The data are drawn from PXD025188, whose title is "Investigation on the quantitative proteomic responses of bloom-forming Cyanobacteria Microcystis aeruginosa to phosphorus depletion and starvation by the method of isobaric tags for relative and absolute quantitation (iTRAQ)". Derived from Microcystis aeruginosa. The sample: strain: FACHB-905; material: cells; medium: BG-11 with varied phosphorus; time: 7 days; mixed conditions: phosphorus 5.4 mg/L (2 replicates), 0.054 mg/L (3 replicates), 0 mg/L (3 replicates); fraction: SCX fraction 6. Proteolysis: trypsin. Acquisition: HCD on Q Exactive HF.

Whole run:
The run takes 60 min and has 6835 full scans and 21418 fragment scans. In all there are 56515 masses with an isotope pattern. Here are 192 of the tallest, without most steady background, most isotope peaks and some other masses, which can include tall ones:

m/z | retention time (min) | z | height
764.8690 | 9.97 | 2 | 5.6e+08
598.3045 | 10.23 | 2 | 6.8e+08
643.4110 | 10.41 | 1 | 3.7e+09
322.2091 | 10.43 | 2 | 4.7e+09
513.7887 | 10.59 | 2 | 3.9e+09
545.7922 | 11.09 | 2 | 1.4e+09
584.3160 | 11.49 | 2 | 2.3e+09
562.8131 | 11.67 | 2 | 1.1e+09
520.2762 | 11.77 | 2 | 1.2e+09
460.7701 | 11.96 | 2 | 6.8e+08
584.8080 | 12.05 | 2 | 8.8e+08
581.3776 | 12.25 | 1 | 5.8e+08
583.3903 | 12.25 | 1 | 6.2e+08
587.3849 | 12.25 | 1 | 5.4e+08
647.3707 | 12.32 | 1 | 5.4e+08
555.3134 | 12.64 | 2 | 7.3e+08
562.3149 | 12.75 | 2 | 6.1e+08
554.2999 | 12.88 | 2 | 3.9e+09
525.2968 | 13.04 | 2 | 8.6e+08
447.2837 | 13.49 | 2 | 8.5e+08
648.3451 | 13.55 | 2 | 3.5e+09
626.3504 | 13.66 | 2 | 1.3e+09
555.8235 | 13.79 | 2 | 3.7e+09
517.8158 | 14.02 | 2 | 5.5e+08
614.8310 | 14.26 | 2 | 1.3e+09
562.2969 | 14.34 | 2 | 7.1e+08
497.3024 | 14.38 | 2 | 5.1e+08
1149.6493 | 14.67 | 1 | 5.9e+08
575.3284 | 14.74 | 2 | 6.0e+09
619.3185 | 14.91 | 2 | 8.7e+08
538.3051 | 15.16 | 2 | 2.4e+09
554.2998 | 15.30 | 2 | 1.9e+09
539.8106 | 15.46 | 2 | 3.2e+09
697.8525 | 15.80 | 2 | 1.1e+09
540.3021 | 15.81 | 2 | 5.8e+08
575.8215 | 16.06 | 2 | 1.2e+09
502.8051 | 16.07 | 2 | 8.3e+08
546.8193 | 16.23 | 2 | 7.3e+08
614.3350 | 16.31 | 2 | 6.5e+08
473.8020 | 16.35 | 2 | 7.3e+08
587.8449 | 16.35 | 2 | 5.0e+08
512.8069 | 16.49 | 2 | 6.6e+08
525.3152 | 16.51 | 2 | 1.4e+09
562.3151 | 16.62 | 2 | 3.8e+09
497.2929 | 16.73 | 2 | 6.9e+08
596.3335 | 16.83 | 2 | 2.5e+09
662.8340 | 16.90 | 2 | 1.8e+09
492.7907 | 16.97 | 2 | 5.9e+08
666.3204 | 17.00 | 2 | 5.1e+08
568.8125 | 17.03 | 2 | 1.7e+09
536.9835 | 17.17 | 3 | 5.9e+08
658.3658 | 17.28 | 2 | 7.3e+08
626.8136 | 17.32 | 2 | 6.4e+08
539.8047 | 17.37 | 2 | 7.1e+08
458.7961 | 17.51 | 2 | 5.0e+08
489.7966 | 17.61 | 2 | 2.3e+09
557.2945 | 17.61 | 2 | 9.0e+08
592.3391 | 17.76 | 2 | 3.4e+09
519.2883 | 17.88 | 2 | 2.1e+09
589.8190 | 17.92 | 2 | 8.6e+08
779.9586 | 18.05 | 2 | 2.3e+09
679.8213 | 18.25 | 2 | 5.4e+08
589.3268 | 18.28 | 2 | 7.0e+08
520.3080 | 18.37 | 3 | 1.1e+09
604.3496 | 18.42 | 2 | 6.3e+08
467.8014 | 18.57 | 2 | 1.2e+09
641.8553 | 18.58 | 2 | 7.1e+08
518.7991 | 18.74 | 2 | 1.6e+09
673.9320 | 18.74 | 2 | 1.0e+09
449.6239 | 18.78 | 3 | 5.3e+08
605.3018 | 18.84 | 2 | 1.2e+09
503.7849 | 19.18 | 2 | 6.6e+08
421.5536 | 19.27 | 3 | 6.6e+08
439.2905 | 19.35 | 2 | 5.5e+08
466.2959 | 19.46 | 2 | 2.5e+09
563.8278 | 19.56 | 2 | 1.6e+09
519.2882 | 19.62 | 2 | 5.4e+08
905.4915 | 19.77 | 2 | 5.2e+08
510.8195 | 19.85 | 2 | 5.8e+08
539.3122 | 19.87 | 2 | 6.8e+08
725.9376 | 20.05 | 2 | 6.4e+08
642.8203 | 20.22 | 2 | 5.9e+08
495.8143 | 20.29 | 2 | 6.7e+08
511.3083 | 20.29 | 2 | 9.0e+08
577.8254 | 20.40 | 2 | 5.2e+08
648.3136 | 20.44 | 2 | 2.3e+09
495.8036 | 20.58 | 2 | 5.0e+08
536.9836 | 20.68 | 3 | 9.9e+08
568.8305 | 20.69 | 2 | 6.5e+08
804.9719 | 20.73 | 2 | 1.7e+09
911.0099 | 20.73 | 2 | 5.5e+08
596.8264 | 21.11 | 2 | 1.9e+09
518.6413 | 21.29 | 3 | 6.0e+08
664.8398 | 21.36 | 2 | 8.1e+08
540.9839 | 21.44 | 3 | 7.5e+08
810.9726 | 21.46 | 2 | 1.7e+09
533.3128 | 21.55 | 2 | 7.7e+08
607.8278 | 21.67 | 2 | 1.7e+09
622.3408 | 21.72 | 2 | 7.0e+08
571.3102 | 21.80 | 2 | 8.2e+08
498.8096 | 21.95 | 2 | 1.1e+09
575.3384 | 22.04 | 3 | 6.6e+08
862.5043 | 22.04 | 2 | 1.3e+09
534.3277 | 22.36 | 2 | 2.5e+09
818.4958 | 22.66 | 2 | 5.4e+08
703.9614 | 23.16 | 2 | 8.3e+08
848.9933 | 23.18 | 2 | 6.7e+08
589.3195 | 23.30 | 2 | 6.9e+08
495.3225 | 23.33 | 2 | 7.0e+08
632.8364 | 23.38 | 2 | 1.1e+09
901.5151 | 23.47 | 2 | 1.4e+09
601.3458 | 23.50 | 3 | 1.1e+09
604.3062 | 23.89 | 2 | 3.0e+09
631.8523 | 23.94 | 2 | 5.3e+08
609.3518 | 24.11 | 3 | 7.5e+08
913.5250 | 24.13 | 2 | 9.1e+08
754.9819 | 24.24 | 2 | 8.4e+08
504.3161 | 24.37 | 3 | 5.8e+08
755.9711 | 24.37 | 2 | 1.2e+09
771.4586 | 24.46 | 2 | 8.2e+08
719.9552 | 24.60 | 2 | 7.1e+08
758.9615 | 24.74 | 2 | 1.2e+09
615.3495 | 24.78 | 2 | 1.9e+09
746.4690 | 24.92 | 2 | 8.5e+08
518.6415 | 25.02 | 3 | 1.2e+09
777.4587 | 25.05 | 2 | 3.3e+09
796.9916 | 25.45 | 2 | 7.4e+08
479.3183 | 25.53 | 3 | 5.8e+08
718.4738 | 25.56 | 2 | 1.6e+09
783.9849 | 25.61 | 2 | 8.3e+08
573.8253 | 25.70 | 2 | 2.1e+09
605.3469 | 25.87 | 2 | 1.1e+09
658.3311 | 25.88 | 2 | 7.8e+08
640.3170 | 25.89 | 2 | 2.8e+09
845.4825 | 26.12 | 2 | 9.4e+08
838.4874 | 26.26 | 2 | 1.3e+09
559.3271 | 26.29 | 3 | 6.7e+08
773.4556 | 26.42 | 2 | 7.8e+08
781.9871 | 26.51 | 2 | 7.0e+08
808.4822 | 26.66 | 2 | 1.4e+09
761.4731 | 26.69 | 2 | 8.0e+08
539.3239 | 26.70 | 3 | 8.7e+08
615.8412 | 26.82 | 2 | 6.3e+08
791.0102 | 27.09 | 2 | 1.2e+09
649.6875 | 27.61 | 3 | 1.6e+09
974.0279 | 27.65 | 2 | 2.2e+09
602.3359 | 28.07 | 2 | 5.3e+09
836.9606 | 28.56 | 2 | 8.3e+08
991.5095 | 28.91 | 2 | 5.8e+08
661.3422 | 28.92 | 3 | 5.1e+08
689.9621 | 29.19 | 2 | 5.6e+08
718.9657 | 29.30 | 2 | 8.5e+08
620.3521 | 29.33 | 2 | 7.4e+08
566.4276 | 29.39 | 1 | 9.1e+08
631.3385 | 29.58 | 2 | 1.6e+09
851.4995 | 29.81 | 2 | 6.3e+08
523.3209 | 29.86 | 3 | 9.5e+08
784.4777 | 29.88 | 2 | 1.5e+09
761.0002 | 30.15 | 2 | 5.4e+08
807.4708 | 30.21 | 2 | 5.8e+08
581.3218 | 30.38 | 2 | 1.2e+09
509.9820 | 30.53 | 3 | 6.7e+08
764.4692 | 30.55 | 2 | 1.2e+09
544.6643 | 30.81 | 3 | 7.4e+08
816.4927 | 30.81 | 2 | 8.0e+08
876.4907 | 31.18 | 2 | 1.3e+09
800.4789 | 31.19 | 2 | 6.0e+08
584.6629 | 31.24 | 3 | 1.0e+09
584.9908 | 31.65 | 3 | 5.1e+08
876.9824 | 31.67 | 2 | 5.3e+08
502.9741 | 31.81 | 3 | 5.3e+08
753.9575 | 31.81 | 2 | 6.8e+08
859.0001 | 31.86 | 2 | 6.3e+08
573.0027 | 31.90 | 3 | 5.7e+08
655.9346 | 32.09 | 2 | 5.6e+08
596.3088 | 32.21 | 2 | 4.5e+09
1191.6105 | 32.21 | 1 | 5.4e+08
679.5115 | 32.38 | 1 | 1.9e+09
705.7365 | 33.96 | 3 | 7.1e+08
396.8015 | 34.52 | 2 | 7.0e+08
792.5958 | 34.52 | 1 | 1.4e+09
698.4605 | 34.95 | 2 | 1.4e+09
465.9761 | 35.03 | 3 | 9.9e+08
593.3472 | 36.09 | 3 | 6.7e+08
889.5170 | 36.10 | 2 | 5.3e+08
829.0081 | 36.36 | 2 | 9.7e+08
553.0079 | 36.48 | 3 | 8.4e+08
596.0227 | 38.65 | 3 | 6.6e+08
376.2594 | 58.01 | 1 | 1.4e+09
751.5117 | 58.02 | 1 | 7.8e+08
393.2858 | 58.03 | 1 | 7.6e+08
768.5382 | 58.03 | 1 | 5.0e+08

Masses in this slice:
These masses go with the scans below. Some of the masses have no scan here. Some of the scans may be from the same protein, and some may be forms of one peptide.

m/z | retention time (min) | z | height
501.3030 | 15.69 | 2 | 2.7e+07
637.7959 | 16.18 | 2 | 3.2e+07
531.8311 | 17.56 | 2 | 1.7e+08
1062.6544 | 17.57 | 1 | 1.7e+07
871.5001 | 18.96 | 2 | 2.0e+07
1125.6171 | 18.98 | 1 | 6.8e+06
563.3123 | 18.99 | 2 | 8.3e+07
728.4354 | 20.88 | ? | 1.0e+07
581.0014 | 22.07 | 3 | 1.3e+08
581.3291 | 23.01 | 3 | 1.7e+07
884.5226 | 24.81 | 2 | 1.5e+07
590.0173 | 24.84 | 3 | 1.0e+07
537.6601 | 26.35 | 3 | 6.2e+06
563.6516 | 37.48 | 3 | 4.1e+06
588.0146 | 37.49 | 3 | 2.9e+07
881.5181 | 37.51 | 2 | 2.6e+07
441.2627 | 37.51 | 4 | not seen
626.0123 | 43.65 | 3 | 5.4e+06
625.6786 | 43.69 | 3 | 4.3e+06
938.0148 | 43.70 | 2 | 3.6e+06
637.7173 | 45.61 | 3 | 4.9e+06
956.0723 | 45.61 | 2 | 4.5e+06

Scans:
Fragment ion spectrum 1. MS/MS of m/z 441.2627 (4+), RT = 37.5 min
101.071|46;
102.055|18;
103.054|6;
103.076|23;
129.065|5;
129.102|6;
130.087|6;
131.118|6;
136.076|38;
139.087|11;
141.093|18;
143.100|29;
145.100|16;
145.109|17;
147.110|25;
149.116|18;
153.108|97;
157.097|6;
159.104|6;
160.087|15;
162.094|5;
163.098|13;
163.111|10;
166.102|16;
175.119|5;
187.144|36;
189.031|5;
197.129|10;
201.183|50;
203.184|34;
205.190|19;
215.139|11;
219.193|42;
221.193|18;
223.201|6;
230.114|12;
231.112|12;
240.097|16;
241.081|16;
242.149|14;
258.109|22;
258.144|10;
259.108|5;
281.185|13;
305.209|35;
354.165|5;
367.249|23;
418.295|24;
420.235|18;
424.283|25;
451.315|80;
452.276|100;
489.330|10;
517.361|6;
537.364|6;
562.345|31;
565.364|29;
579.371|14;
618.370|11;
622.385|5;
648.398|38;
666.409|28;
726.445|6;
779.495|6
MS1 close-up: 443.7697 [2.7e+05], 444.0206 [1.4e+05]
Fragment matches: 451.315 -> y1 | 579.371 -> y2 | 726.445 -> y3 | 452.276 -> b1 | 565.364 -> b2 | 666.409 -> b3 | 779.495 -> b4 | 562.345 -> y2-17 | 648.398 -> b3-18 | 424.283 -> a1 | 537.364 -> a2 | 101.071 -> immonium Q | 102.055 -> immonium E | 305.209 -> tag ion
Possible sequences:
#1 [iTRAQ8plex]-FLTIQEFQK[iTRAQ8plex]: 99%
Protein: Uncharacterized protein (MAE_31860, B0JLI4)

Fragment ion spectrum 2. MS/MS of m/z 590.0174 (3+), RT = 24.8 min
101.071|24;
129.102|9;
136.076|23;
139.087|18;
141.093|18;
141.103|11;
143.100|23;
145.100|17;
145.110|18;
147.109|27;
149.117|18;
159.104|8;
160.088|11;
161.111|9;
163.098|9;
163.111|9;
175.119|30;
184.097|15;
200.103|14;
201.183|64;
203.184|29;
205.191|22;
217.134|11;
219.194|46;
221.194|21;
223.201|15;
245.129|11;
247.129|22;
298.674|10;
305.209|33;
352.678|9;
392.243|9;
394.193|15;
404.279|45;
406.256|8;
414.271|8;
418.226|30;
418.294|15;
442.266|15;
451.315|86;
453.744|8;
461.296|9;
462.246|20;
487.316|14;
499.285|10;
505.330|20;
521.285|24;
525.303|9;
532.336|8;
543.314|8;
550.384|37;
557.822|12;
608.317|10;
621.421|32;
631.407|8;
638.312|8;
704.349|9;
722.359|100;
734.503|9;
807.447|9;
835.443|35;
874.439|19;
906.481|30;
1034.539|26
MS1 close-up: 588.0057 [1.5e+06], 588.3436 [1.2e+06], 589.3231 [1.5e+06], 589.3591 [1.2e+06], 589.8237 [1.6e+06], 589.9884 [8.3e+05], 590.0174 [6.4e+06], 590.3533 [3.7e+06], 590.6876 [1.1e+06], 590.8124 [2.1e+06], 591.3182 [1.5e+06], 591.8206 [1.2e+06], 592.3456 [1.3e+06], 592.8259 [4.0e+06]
Fragment matches: 451.315 -> y1 | 550.384 -> y2 | 621.421 -> y3 | 734.503 -> y4 | 406.256 -> b1 | 521.285 -> b2 | 608.317 -> b3 | 722.359 -> b4 | 835.443 -> b5 | 906.481 -> b6 | 1034.539 -> b7 | 704.349 -> b4-18 | 807.447 -> a5 | 101.071 -> immonium Q | 305.209 -> tag ion
Possible sequences:
#1 [iTRAQ8plex]-TDSNLAQLAVK[iTRAQ8plex]: 99%
Protein: Cysteine--tRNA ligase (cysS, B0JJL5)

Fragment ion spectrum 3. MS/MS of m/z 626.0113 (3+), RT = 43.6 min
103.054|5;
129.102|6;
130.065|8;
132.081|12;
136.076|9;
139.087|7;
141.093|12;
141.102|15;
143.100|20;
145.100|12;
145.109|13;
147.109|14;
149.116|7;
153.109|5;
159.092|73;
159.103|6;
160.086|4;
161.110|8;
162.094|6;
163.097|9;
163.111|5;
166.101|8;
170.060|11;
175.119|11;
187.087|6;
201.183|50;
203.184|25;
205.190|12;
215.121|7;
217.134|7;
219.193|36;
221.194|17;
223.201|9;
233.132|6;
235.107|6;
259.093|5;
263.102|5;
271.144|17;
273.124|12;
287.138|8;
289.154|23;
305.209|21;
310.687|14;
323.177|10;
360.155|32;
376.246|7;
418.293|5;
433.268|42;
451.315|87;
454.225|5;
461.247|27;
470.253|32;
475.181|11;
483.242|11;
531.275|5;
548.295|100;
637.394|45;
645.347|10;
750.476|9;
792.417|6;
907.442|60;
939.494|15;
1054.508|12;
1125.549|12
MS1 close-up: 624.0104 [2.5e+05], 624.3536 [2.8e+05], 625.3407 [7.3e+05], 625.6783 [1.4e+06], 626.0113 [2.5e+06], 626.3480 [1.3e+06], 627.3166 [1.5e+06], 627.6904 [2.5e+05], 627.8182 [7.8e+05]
Fragment matches: 451.315 -> y1 | 637.394 -> y2 | 750.476 -> y3 | 433.268 -> b1 | 548.295 -> b2 | 645.347 -> b3 | 792.417 -> b4 | 907.442 -> b5 | 1054.508 -> b6 | 1125.549 -> b7 | 310.687 -> y2-17^2+ | 235.107 -> int(FD-28) | 263.102 -> int(FD) | 360.155 -> int(DPF) | 475.181 -> int(DPFD) | 159.092 -> immonium W | 305.209 -> tag ion
Possible sequences:
#1 [iTRAQ8plex]-QDPFDFALWK[iTRAQ8plex] isolated at M+1: 99%
Protein: Cysteine--tRNA ligase (cysS, B0JJL5)

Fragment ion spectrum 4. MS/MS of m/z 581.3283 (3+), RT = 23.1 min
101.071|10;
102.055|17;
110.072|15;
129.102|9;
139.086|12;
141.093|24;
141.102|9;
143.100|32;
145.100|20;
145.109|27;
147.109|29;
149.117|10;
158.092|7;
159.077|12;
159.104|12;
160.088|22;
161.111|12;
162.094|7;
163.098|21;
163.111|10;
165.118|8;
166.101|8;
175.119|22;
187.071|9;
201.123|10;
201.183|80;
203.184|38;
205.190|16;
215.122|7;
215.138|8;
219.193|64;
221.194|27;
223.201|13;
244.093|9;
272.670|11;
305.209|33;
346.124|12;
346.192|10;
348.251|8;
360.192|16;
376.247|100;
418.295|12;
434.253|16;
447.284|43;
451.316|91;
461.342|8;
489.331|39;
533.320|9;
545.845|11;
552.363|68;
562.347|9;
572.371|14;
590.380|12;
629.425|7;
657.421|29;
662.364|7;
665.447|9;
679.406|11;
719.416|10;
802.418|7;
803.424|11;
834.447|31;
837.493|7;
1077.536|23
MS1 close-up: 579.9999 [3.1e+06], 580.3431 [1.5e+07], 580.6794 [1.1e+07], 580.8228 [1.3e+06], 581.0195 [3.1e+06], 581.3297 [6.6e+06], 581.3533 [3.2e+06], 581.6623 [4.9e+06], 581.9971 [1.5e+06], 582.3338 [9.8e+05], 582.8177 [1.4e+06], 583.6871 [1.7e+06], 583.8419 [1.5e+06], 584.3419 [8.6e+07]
Fragment matches: 451.316 -> y1 | 552.363 -> y2 | 665.447 -> y3 | 837.493 -> y5 | 376.247 -> b1 | 489.331 -> b2 | 590.380 -> b3 | 719.416 -> b4 | 834.447 -> b5 | 1077.536 -> b8 | 572.371 -> b3-18 | 348.251 -> a1 | 244.093 -> int(N[Deamidated]AG) | 346.124 -> int(TEN[Deamidated]) | 102.055 -> immonium E | 305.209 -> tag ion
Possible sequences:
#1 [iTRAQ8plex]-ALTEN[Deamidated]AGDITK[iTRAQ8plex]: 99%
Protein: Elongation factor Ts (tsf, B0JTL3)

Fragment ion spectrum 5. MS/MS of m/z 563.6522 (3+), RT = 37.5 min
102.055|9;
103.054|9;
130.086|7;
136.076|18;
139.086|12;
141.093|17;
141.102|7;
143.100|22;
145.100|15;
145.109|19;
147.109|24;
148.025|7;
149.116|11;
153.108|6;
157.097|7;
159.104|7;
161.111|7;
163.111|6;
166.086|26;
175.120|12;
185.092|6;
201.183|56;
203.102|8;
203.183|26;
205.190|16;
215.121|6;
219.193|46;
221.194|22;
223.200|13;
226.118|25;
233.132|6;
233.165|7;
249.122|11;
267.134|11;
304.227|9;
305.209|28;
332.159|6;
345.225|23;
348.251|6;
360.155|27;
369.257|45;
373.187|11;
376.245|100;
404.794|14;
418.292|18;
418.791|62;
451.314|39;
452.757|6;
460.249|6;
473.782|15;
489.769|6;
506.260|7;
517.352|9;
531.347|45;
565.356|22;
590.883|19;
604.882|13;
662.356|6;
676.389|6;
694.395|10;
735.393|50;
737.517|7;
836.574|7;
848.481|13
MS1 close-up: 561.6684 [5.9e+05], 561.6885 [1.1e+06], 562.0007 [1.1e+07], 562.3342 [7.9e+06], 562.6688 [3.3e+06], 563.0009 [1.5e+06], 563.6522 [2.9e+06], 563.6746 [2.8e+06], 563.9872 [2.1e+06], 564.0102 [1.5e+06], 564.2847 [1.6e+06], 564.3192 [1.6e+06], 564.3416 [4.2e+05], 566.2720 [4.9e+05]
Fragment matches: -
Possible sequences: unassigned

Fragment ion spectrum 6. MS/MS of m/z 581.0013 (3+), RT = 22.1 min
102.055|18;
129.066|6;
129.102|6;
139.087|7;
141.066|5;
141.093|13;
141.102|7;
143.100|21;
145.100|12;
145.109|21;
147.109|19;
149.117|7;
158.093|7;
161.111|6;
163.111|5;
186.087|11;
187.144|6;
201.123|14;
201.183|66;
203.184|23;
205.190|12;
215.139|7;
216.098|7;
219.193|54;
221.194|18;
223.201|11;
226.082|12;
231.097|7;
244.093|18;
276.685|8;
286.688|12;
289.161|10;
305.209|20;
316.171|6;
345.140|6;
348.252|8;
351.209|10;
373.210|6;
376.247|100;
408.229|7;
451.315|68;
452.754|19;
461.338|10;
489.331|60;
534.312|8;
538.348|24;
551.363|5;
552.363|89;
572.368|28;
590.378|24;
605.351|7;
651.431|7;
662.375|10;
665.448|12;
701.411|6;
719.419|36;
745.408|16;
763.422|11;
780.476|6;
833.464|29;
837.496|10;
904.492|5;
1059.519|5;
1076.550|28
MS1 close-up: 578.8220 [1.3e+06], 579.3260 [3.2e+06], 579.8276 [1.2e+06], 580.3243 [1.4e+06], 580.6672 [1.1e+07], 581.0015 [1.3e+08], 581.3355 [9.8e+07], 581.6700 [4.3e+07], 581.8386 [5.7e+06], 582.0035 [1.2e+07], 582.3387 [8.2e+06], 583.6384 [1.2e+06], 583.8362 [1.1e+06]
Against scan 4, this peptide measures about 0.98 Da lighter. Shared peaks include scan 4's b1, b2, b3, b4, y1, y2, y3 and y5. Shifted by that mass: scan 4's b5 to 833.464, b8 to 1076.550.
Fragment matches: 451.315 -> y1 | 552.363 -> y2 | 276.685 -> y2^2+ | 665.448 -> y3 | 780.476 -> y4 | 837.496 -> y5 | 376.247 -> b1 | 489.331 -> b2 | 590.378 -> b3 | 719.419 -> b4 | 833.464 -> b5 | 904.492 -> b6 | 1076.550 -> b8 | 572.368 -> b3-18 | 701.411 -> b4-18 | 1059.519 -> b8-17 | 348.252 -> a1 | 461.338 -> a2 | 129.066 -> int(AG) | 158.093 -> int(NA-28) | 186.087 -> int(NA) | 187.144 -> int(LT-28) | 215.139 -> int(LT) | 216.098 -> int(EN-28) | 226.082 -> int(EN-18) | 231.097 -> int(TE) | 244.093 -> int(EN) | 345.140 -> int(TEN) | 102.055 -> immonium E | 305.209 -> tag ion
Possible sequences:
#1 [iTRAQ8plex]-ALTENAGDITK[iTRAQ8plex]: 99%
Protein: Elongation factor Ts (tsf, B0JTL3)

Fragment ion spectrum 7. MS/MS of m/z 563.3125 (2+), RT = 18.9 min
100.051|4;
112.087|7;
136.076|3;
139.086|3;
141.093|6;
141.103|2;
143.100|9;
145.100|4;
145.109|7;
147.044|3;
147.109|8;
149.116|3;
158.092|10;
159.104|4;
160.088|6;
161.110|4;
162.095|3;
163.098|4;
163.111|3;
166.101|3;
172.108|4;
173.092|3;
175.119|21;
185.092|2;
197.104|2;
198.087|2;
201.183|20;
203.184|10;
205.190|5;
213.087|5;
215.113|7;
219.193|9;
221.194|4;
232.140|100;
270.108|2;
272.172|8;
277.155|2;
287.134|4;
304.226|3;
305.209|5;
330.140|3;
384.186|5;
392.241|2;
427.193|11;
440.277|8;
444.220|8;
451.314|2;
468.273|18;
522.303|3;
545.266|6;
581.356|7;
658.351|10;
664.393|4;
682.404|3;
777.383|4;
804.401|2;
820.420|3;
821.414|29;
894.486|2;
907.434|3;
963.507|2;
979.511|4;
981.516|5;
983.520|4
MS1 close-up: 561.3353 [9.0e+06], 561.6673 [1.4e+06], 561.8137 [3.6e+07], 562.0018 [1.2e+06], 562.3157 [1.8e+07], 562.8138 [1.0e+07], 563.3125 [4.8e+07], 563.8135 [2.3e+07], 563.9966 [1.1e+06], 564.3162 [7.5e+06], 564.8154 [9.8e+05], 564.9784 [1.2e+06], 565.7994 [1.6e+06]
Fragment matches: 175.119 -> y1 | 232.140 -> y2 | 444.220 -> y4 | 545.266 -> y5 | 658.351 -> y6 | 468.273 -> b1 | 581.356 -> b2 | 682.404 -> b3 | 894.486 -> b5 | 158.092 -> y1-17 | 215.113 -> y2-17 | 330.140 -> y3-17 | 427.193 -> y4-17 | 664.393 -> b3-18 | 440.277 -> a1 | 185.092 -> int(PD-28) | 213.087 -> int(PD) | 270.108 -> int(PDG) | 112.087 -> immonium R-17 | 136.076 -> immonium Y
Possible sequences:
#1 [iTRAQ8plex]-YLTPDGR: 95%
Protein: Carboxyl-terminal-processing protease (MAE_26400, B0JIG4)

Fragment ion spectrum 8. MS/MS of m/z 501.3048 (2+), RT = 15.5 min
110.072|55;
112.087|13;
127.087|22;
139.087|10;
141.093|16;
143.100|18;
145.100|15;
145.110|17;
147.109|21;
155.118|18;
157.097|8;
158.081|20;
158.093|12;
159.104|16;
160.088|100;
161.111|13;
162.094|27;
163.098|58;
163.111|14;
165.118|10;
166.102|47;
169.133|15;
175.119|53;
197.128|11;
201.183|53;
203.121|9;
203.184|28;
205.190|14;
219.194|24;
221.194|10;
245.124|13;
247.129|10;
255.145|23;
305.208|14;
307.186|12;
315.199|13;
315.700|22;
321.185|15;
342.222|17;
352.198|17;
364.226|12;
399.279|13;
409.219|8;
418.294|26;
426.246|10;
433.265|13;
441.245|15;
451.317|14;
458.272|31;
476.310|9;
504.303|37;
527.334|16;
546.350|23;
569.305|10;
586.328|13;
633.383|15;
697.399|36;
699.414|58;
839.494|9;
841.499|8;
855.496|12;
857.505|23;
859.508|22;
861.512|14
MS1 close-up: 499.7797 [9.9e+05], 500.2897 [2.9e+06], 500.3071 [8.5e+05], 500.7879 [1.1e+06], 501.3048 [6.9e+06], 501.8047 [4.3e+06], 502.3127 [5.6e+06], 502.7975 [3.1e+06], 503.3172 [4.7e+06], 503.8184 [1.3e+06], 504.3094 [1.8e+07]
Fragment matches: 175.119 -> y1 | 426.246 -> y4 | 633.383 -> b4 | 158.093 -> y1-17 | 255.145 -> y2-17 | 352.198 -> y3-17 | 409.219 -> y4-17 | 112.087 -> immonium R-17
Possible sequences:
#1 [iTRAQ8plex]-SALGPPR: 90%
Protein: Amidase enhancer (lytB, B0JWK6)

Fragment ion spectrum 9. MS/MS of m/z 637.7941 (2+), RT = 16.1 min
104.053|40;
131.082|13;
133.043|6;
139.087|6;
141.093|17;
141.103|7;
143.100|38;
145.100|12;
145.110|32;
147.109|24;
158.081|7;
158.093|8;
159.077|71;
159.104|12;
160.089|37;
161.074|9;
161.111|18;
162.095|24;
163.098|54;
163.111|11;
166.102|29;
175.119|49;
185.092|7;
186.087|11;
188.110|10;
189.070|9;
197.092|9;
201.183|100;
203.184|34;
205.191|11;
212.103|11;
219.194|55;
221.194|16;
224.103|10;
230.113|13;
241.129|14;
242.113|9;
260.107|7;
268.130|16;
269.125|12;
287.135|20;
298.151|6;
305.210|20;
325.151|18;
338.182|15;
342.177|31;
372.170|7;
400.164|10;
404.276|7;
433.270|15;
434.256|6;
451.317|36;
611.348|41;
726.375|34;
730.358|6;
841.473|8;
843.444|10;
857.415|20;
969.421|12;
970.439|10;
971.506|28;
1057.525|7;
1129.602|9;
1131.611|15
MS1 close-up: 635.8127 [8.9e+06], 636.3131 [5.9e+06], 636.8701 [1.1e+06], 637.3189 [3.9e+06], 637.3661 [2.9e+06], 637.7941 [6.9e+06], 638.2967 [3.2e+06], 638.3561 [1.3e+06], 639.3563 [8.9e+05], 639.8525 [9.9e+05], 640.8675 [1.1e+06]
Fragment matches: 451.317 -> y1 | 611.348 -> y2 | 726.375 -> y3 | 857.415 -> y4 | 159.077 -> b2 | 230.113 -> b3 | 287.135 -> b4 | 970.439 -> y5-18 | 212.103 -> b3-18 | 269.125 -> b4-18 | 400.164 -> b5-18 | 131.082 -> a2 | 186.087 -> int(GAG) | 260.107 -> int(AGM) | 104.053 -> immonium M | 133.043 -> immonium C(cam) | 305.210 -> tag ion
Possible sequences:
#1 TGAGMMDC[Carbamidomethyl]K[iTRAQ8plex]: 99%
Protein: Elongation factor Ts (tsf, B0JTL3)

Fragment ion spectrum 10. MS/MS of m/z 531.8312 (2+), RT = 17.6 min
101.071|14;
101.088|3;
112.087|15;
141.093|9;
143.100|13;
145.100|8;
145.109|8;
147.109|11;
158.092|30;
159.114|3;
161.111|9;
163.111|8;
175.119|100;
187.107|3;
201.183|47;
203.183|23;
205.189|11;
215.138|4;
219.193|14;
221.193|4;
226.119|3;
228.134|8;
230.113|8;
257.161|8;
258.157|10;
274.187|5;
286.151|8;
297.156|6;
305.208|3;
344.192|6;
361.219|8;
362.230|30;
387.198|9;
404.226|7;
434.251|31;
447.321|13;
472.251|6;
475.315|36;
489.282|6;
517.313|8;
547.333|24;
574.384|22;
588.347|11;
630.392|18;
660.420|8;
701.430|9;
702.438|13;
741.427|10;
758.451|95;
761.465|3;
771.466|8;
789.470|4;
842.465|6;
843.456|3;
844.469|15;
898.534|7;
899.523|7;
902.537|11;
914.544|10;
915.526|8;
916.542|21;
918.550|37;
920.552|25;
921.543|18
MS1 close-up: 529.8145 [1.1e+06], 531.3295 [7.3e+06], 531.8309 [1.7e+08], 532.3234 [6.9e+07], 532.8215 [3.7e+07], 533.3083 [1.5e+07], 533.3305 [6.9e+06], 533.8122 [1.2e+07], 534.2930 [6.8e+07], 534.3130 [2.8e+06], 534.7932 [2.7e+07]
Fragment matches: 175.119 -> y1 | 274.187 -> y2 | 361.219 -> y3 | 489.282 -> y4 | 588.347 -> y5 | 701.430 -> y6 | 362.230 -> b1 | 475.315 -> b2 | 574.384 -> b3 | 702.438 -> b4 | 789.470 -> b5 | 158.092 -> y1-17 | 257.161 -> y2-17 | 344.192 -> y3-17 | 472.251 -> y4-17 | 771.466 -> b5-18 | 447.321 -> a2 | 101.071 -> immonium Q | 112.087 -> immonium R-17
Possible sequences:
#1 [iTRAQ8plex]-GLVQSVR: 99%
Protein: Carboxyl-terminal-processing protease (MAE_26400, B0JIG4)

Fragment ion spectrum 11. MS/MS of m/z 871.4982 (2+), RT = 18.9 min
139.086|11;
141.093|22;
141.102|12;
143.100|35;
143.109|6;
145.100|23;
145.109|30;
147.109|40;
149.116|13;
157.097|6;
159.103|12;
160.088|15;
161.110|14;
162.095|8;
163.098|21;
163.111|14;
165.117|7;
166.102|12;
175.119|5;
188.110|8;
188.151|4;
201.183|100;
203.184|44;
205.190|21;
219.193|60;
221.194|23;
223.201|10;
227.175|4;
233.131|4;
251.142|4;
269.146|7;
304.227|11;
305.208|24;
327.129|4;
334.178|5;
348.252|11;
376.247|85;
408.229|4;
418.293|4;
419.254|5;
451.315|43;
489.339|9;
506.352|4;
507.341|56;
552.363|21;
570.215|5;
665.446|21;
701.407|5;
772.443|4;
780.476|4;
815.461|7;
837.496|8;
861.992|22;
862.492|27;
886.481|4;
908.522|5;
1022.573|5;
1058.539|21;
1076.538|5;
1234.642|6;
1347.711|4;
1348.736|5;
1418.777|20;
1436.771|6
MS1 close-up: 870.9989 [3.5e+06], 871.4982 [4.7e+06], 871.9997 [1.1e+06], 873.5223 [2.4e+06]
Fragment matches: 451.315 -> y1 | 552.363 -> y2 | 665.446 -> y3 | 780.476 -> y4 | 837.496 -> y5 | 419.254 -> y5^2+ | 908.522 -> y6 | 1022.573 -> y7 | 376.247 -> b1 | 489.339 -> b2 | 1076.538 -> b8 | 1234.642 -> y9-18 | 1347.711 -> y10-18 | 1348.736 -> y10-17 | 701.407 -> b4-18 | 815.461 -> b5-18 | 886.481 -> b6-18 | 1058.539 -> b8-18 | 348.252 -> a1 | 861.992 -> precursor-18^2+ | 862.492 -> precursor-17^2+ | 305.208 -> tag ion
Possible sequences:
#1 [iTRAQ8plex]-ALTENAGDITK[iTRAQ8plex] isolated at M+1: 99%
Protein: Elongation factor Ts (tsf, B0JTL3)

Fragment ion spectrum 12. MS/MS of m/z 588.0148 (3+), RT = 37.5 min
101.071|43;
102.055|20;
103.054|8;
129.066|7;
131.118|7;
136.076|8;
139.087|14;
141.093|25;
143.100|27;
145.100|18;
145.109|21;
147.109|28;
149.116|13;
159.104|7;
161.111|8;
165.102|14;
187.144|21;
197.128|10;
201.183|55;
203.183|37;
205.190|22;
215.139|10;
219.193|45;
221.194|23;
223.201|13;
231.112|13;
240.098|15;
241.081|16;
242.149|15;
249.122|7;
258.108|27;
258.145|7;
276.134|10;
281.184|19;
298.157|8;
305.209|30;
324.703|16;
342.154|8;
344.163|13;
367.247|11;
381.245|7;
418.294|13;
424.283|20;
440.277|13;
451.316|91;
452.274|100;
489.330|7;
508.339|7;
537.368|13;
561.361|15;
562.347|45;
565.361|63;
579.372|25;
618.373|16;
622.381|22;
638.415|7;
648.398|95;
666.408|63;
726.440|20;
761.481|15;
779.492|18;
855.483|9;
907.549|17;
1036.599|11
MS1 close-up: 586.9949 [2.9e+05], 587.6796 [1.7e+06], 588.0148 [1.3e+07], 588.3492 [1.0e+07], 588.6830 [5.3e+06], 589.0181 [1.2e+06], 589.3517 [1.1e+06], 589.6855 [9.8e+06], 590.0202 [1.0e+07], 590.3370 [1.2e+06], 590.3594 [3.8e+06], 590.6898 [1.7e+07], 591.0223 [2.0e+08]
The same neutral mass as scan 1, at another charge and at about the same time. The peaks in common include that scan's b1, b2, b3, b4, y1, y2 and y3.
Fragment matches: 451.316 -> y1 | 579.372 -> y2 | 726.440 -> y3 | 855.483 -> y4 | 452.274 -> b1 | 565.361 -> b2 | 666.408 -> b3 | 779.492 -> b4 | 907.549 -> b5 | 1036.599 -> b6 | 561.361 -> y2-18 | 562.347 -> y2-17 | 648.398 -> b3-18 | 761.481 -> b4-18 | 424.283 -> a1 | 537.368 -> a2 | 638.415 -> a3 | 187.144 -> int(LT-28) | 197.128 -> int(LT-18) | 215.139 -> int(LT) | 240.098 -> int(QE-18) | 242.149 -> int(IQ) | 258.108 -> int(QE) | 276.134 -> int(FQ) | 101.071 -> immonium Q | 102.055 -> immonium E | 305.209 -> tag ion
Possible sequences:
#1 [iTRAQ8plex]-FLTIQEFQK[iTRAQ8plex]: 99%
Protein: Uncharacterized protein (MAE_31860, B0JLI4)

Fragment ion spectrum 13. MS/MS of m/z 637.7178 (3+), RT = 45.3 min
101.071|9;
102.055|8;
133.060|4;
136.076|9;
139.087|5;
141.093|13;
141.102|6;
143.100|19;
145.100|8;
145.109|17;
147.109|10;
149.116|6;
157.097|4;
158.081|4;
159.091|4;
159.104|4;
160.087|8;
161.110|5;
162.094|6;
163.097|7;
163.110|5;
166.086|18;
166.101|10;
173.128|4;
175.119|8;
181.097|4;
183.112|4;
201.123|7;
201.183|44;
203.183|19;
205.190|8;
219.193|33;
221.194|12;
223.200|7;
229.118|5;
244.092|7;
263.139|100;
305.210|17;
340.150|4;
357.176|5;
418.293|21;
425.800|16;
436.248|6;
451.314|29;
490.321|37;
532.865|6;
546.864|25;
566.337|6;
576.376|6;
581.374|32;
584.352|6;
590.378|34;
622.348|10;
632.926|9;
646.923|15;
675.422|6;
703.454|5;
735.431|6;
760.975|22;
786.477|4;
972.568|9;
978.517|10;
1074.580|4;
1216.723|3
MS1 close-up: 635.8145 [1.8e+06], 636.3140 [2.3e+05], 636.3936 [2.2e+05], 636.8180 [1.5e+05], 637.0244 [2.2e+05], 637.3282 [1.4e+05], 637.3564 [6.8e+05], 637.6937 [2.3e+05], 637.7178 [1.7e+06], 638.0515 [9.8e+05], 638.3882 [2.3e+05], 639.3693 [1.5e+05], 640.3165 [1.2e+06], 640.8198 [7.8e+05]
Fragment matches: 166.086 -> y1 | 263.139 -> y2 | 418.293 -> b1 | 425.800 -> b2^2+ | 490.321 -> b3^2+ | 546.864 -> b4^2+ | 590.378 -> b5^2+ | 646.923 -> b6^2+ | 703.454 -> b7^2+ | 760.975 -> b8^2+ | 581.374 -> b5-18^2+ | 173.128 -> int(LS-28) | 183.112 -> int(LS-18) | 201.123 -> int(LS) | 229.118 -> int(LD) | 244.092 -> int(DQ) | 357.176 -> int(LDQ) | 101.071 -> immonium Q | 102.055 -> immonium E | 305.210 -> tag ion
Possible sequences:
#1 [iTRAQ8plex]-LK[iTRAQ8plex]ELSLLDQPF: 99%
Protein: Elongation factor Ts (tsf, B0JTL3)

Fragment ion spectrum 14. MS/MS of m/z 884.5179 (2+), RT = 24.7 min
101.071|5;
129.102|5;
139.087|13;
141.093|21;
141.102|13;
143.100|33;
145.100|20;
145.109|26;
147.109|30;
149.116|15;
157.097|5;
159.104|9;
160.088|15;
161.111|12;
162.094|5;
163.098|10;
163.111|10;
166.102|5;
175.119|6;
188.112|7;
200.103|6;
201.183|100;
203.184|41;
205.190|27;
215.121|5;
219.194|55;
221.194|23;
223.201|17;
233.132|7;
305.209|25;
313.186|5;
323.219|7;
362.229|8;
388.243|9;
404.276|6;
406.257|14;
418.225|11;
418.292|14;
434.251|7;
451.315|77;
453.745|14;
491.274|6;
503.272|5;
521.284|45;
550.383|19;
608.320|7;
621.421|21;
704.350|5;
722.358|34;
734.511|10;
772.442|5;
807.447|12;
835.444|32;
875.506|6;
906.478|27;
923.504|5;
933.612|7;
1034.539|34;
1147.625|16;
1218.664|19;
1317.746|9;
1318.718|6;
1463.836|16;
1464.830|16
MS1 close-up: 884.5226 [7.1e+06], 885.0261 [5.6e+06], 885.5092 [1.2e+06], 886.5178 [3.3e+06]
The same neutral mass as scan 2, at another charge and at about the same time. Recurring here: scan 2's b4, b5, b6, b7, y1, y2, y3 and y4.
Fragment matches: 451.315 -> y1 | 550.383 -> y2 | 621.421 -> y3 | 734.511 -> y4 | 933.612 -> y6 | 406.257 -> b1 | 521.284 -> b2 | 608.320 -> b3 | 722.358 -> b4 | 835.444 -> b5 | 906.478 -> b6 | 1034.539 -> b7 | 1147.625 -> b8 | 1218.664 -> b9 | 1317.746 -> b10 | 503.272 -> b2-18 | 704.350 -> b4-18 | 807.447 -> a5 | 875.506 -> precursor-18^2+ | 313.186 -> int(LAQ) | 101.071 -> immonium Q | 305.209 -> tag ion
Possible sequences:
#1 [iTRAQ8plex]-TDSNLAQLAVK[iTRAQ8plex]: 99%
Protein: Cysteine--tRNA ligase (cysS, B0JJL5)

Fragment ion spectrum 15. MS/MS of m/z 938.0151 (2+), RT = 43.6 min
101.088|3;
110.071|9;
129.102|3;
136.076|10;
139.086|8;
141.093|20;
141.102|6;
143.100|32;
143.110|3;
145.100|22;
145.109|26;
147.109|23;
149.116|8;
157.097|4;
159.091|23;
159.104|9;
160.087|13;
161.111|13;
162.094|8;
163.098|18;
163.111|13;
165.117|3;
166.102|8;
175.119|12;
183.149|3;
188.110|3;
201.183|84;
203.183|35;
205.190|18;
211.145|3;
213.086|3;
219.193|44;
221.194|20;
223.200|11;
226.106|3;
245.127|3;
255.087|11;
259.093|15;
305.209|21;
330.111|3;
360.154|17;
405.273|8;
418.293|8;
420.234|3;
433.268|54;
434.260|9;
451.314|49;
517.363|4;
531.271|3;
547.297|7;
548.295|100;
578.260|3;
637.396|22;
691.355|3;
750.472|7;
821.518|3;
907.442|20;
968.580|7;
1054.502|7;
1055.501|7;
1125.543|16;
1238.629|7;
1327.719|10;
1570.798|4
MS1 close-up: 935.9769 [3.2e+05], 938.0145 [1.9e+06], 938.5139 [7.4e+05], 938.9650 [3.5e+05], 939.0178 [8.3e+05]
Fragment matches: 451.314 -> y1 | 637.396 -> y2 | 750.472 -> y3 | 821.518 -> y4 | 968.580 -> y5 | 1327.719 -> y8 | 433.268 -> b1 | 548.295 -> b2 | 907.442 -> b5 | 1054.502 -> b6 | 1125.543 -> b7 | 1238.629 -> b8 | 531.271 -> b2-17 | 405.273 -> a1 | 360.154 -> int(DPF) | 578.260 -> int(PFDFA) | 159.091 -> immonium W | 305.209 -> tag ion | 1055.501 -> b6 13C
Possible sequences:
#1 [iTRAQ8plex]-QDPFDFALWK[iTRAQ8plex]: 99%
Protein: Cysteine--tRNA ligase (cysS, B0JJL5)

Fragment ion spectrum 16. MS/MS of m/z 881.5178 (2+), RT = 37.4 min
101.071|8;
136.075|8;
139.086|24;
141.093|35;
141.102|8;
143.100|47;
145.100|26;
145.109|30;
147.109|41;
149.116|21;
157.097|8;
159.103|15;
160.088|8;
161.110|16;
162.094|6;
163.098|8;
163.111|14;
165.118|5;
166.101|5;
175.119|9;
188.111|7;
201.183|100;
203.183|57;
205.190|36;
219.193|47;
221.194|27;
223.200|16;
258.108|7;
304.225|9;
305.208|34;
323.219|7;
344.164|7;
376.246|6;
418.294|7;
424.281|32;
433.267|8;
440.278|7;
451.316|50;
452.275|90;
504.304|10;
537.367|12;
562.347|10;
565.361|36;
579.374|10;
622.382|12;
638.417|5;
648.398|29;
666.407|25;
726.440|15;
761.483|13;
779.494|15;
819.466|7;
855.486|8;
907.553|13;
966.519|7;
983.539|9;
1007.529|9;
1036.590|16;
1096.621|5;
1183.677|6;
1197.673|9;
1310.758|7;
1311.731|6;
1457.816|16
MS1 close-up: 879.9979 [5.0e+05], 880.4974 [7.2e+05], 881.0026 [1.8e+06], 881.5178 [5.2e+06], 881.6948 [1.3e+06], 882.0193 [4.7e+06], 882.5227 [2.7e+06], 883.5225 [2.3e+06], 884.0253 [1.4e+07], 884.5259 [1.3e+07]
The same neutral mass as scan 1, in a different charge state and at about the same time. The peaks in common include scan 1's b1, b2, b3, b4, y1, y2 and y3.
Fragment matches: 451.316 -> y1 | 579.374 -> y2 | 726.440 -> y3 | 855.486 -> y4 | 983.539 -> y5 | 1096.621 -> y6 | 1197.673 -> y7 | 1310.758 -> y8 | 452.275 -> b1 | 565.361 -> b2 | 666.407 -> b3 | 779.494 -> b4 | 907.553 -> b5 | 1036.590 -> b6 | 1183.677 -> b7 | 1311.731 -> b8 | 562.347 -> y2-17 | 966.519 -> y5-17 | 648.398 -> b3-18 | 761.483 -> b4-18 | 424.281 -> a1 | 537.367 -> a2 | 638.417 -> a3 | 101.071 -> immonium Q | 305.208 -> tag ion
Possible sequences:
#1 [iTRAQ8plex]-FLTIQEFQK[iTRAQ8plex]: 99%
Protein: Uncharacterized protein (MAE_31860, B0JLI4)

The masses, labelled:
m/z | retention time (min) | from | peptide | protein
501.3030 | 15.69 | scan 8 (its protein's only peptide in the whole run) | [iTRAQ8plex]-SALGPPR | lytB (rests on one peptide)
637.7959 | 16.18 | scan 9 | TGAGMMDC[Carbamidomethyl]K[iTRAQ8plex] | tsf
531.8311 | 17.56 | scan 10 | [iTRAQ8plex]-GLVQSVR | Carboxyl-terminal-processing protease (B0JIG4)
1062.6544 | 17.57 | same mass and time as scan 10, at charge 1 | [iTRAQ8plex]-GLVQSVR | Carboxyl-terminal-processing protease (B0JIG4)
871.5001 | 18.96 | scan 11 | [iTRAQ8plex]-ALTENAGDITK[iTRAQ8plex] isolated at M+1 | tsf
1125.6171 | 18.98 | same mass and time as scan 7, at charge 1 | [iTRAQ8plex]-YLTPDGR | Carboxyl-terminal-processing protease (B0JIG4)
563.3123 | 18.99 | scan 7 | [iTRAQ8plex]-YLTPDGR | Carboxyl-terminal-processing protease (B0JIG4)
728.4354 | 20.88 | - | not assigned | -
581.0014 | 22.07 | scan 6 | [iTRAQ8plex]-ALTENAGDITK[iTRAQ8plex] | tsf
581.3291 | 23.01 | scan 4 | [iTRAQ8plex]-ALTEN[Deamidated]AGDITK[iTRAQ8plex] | tsf
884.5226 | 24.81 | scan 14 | [iTRAQ8plex]-TDSNLAQLAVK[iTRAQ8plex] | cysS
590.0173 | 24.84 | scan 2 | [iTRAQ8plex]-TDSNLAQLAVK[iTRAQ8plex] | cysS
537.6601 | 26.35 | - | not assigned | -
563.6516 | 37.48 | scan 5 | not assigned | -
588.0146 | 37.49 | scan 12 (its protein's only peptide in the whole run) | [iTRAQ8plex]-FLTIQEFQK[iTRAQ8plex] | Uncharacterized protein (B0JLI4) (rests on one peptide)
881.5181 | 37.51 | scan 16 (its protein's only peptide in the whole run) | [iTRAQ8plex]-FLTIQEFQK[iTRAQ8plex] | Uncharacterized protein (B0JLI4) (rests on one peptide)
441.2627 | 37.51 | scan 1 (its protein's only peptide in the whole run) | [iTRAQ8plex]-FLTIQEFQK[iTRAQ8plex] | Uncharacterized protein (B0JLI4) (rests on one peptide)
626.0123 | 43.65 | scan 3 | [iTRAQ8plex]-QDPFDFALWK[iTRAQ8plex] isolated at M+1 | cysS
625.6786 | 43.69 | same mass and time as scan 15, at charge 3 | [iTRAQ8plex]-QDPFDFALWK[iTRAQ8plex] | cysS
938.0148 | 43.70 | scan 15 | [iTRAQ8plex]-QDPFDFALWK[iTRAQ8plex] | cysS
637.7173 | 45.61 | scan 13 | [iTRAQ8plex]-LK[iTRAQ8plex]ELSLLDQPF | tsf
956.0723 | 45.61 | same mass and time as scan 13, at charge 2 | [iTRAQ8plex]-LK[iTRAQ8plex]ELSLLDQPF | tsf

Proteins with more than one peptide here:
- Scans 2, 3, 14 and 15: 2 peptides of Cysteine--tRNA ligase (cysS, B0JJL5). These scans cover residues 182-191 and 389-399 of its 480 residues.
- Scans 4, 6, 9, 11 and 13: 3 peptides of Elongation factor Ts (tsf, B0JTL3). These scans cover residues 16-24, 26-36 and 154-164 of its 251 residues.
- Scans 7 and 10: 2 peptides of Carboxyl-terminal-processing protease (MAE_26400, B0JIG4). These scans cover residues 341-347 and 362-368 of its 430 residues.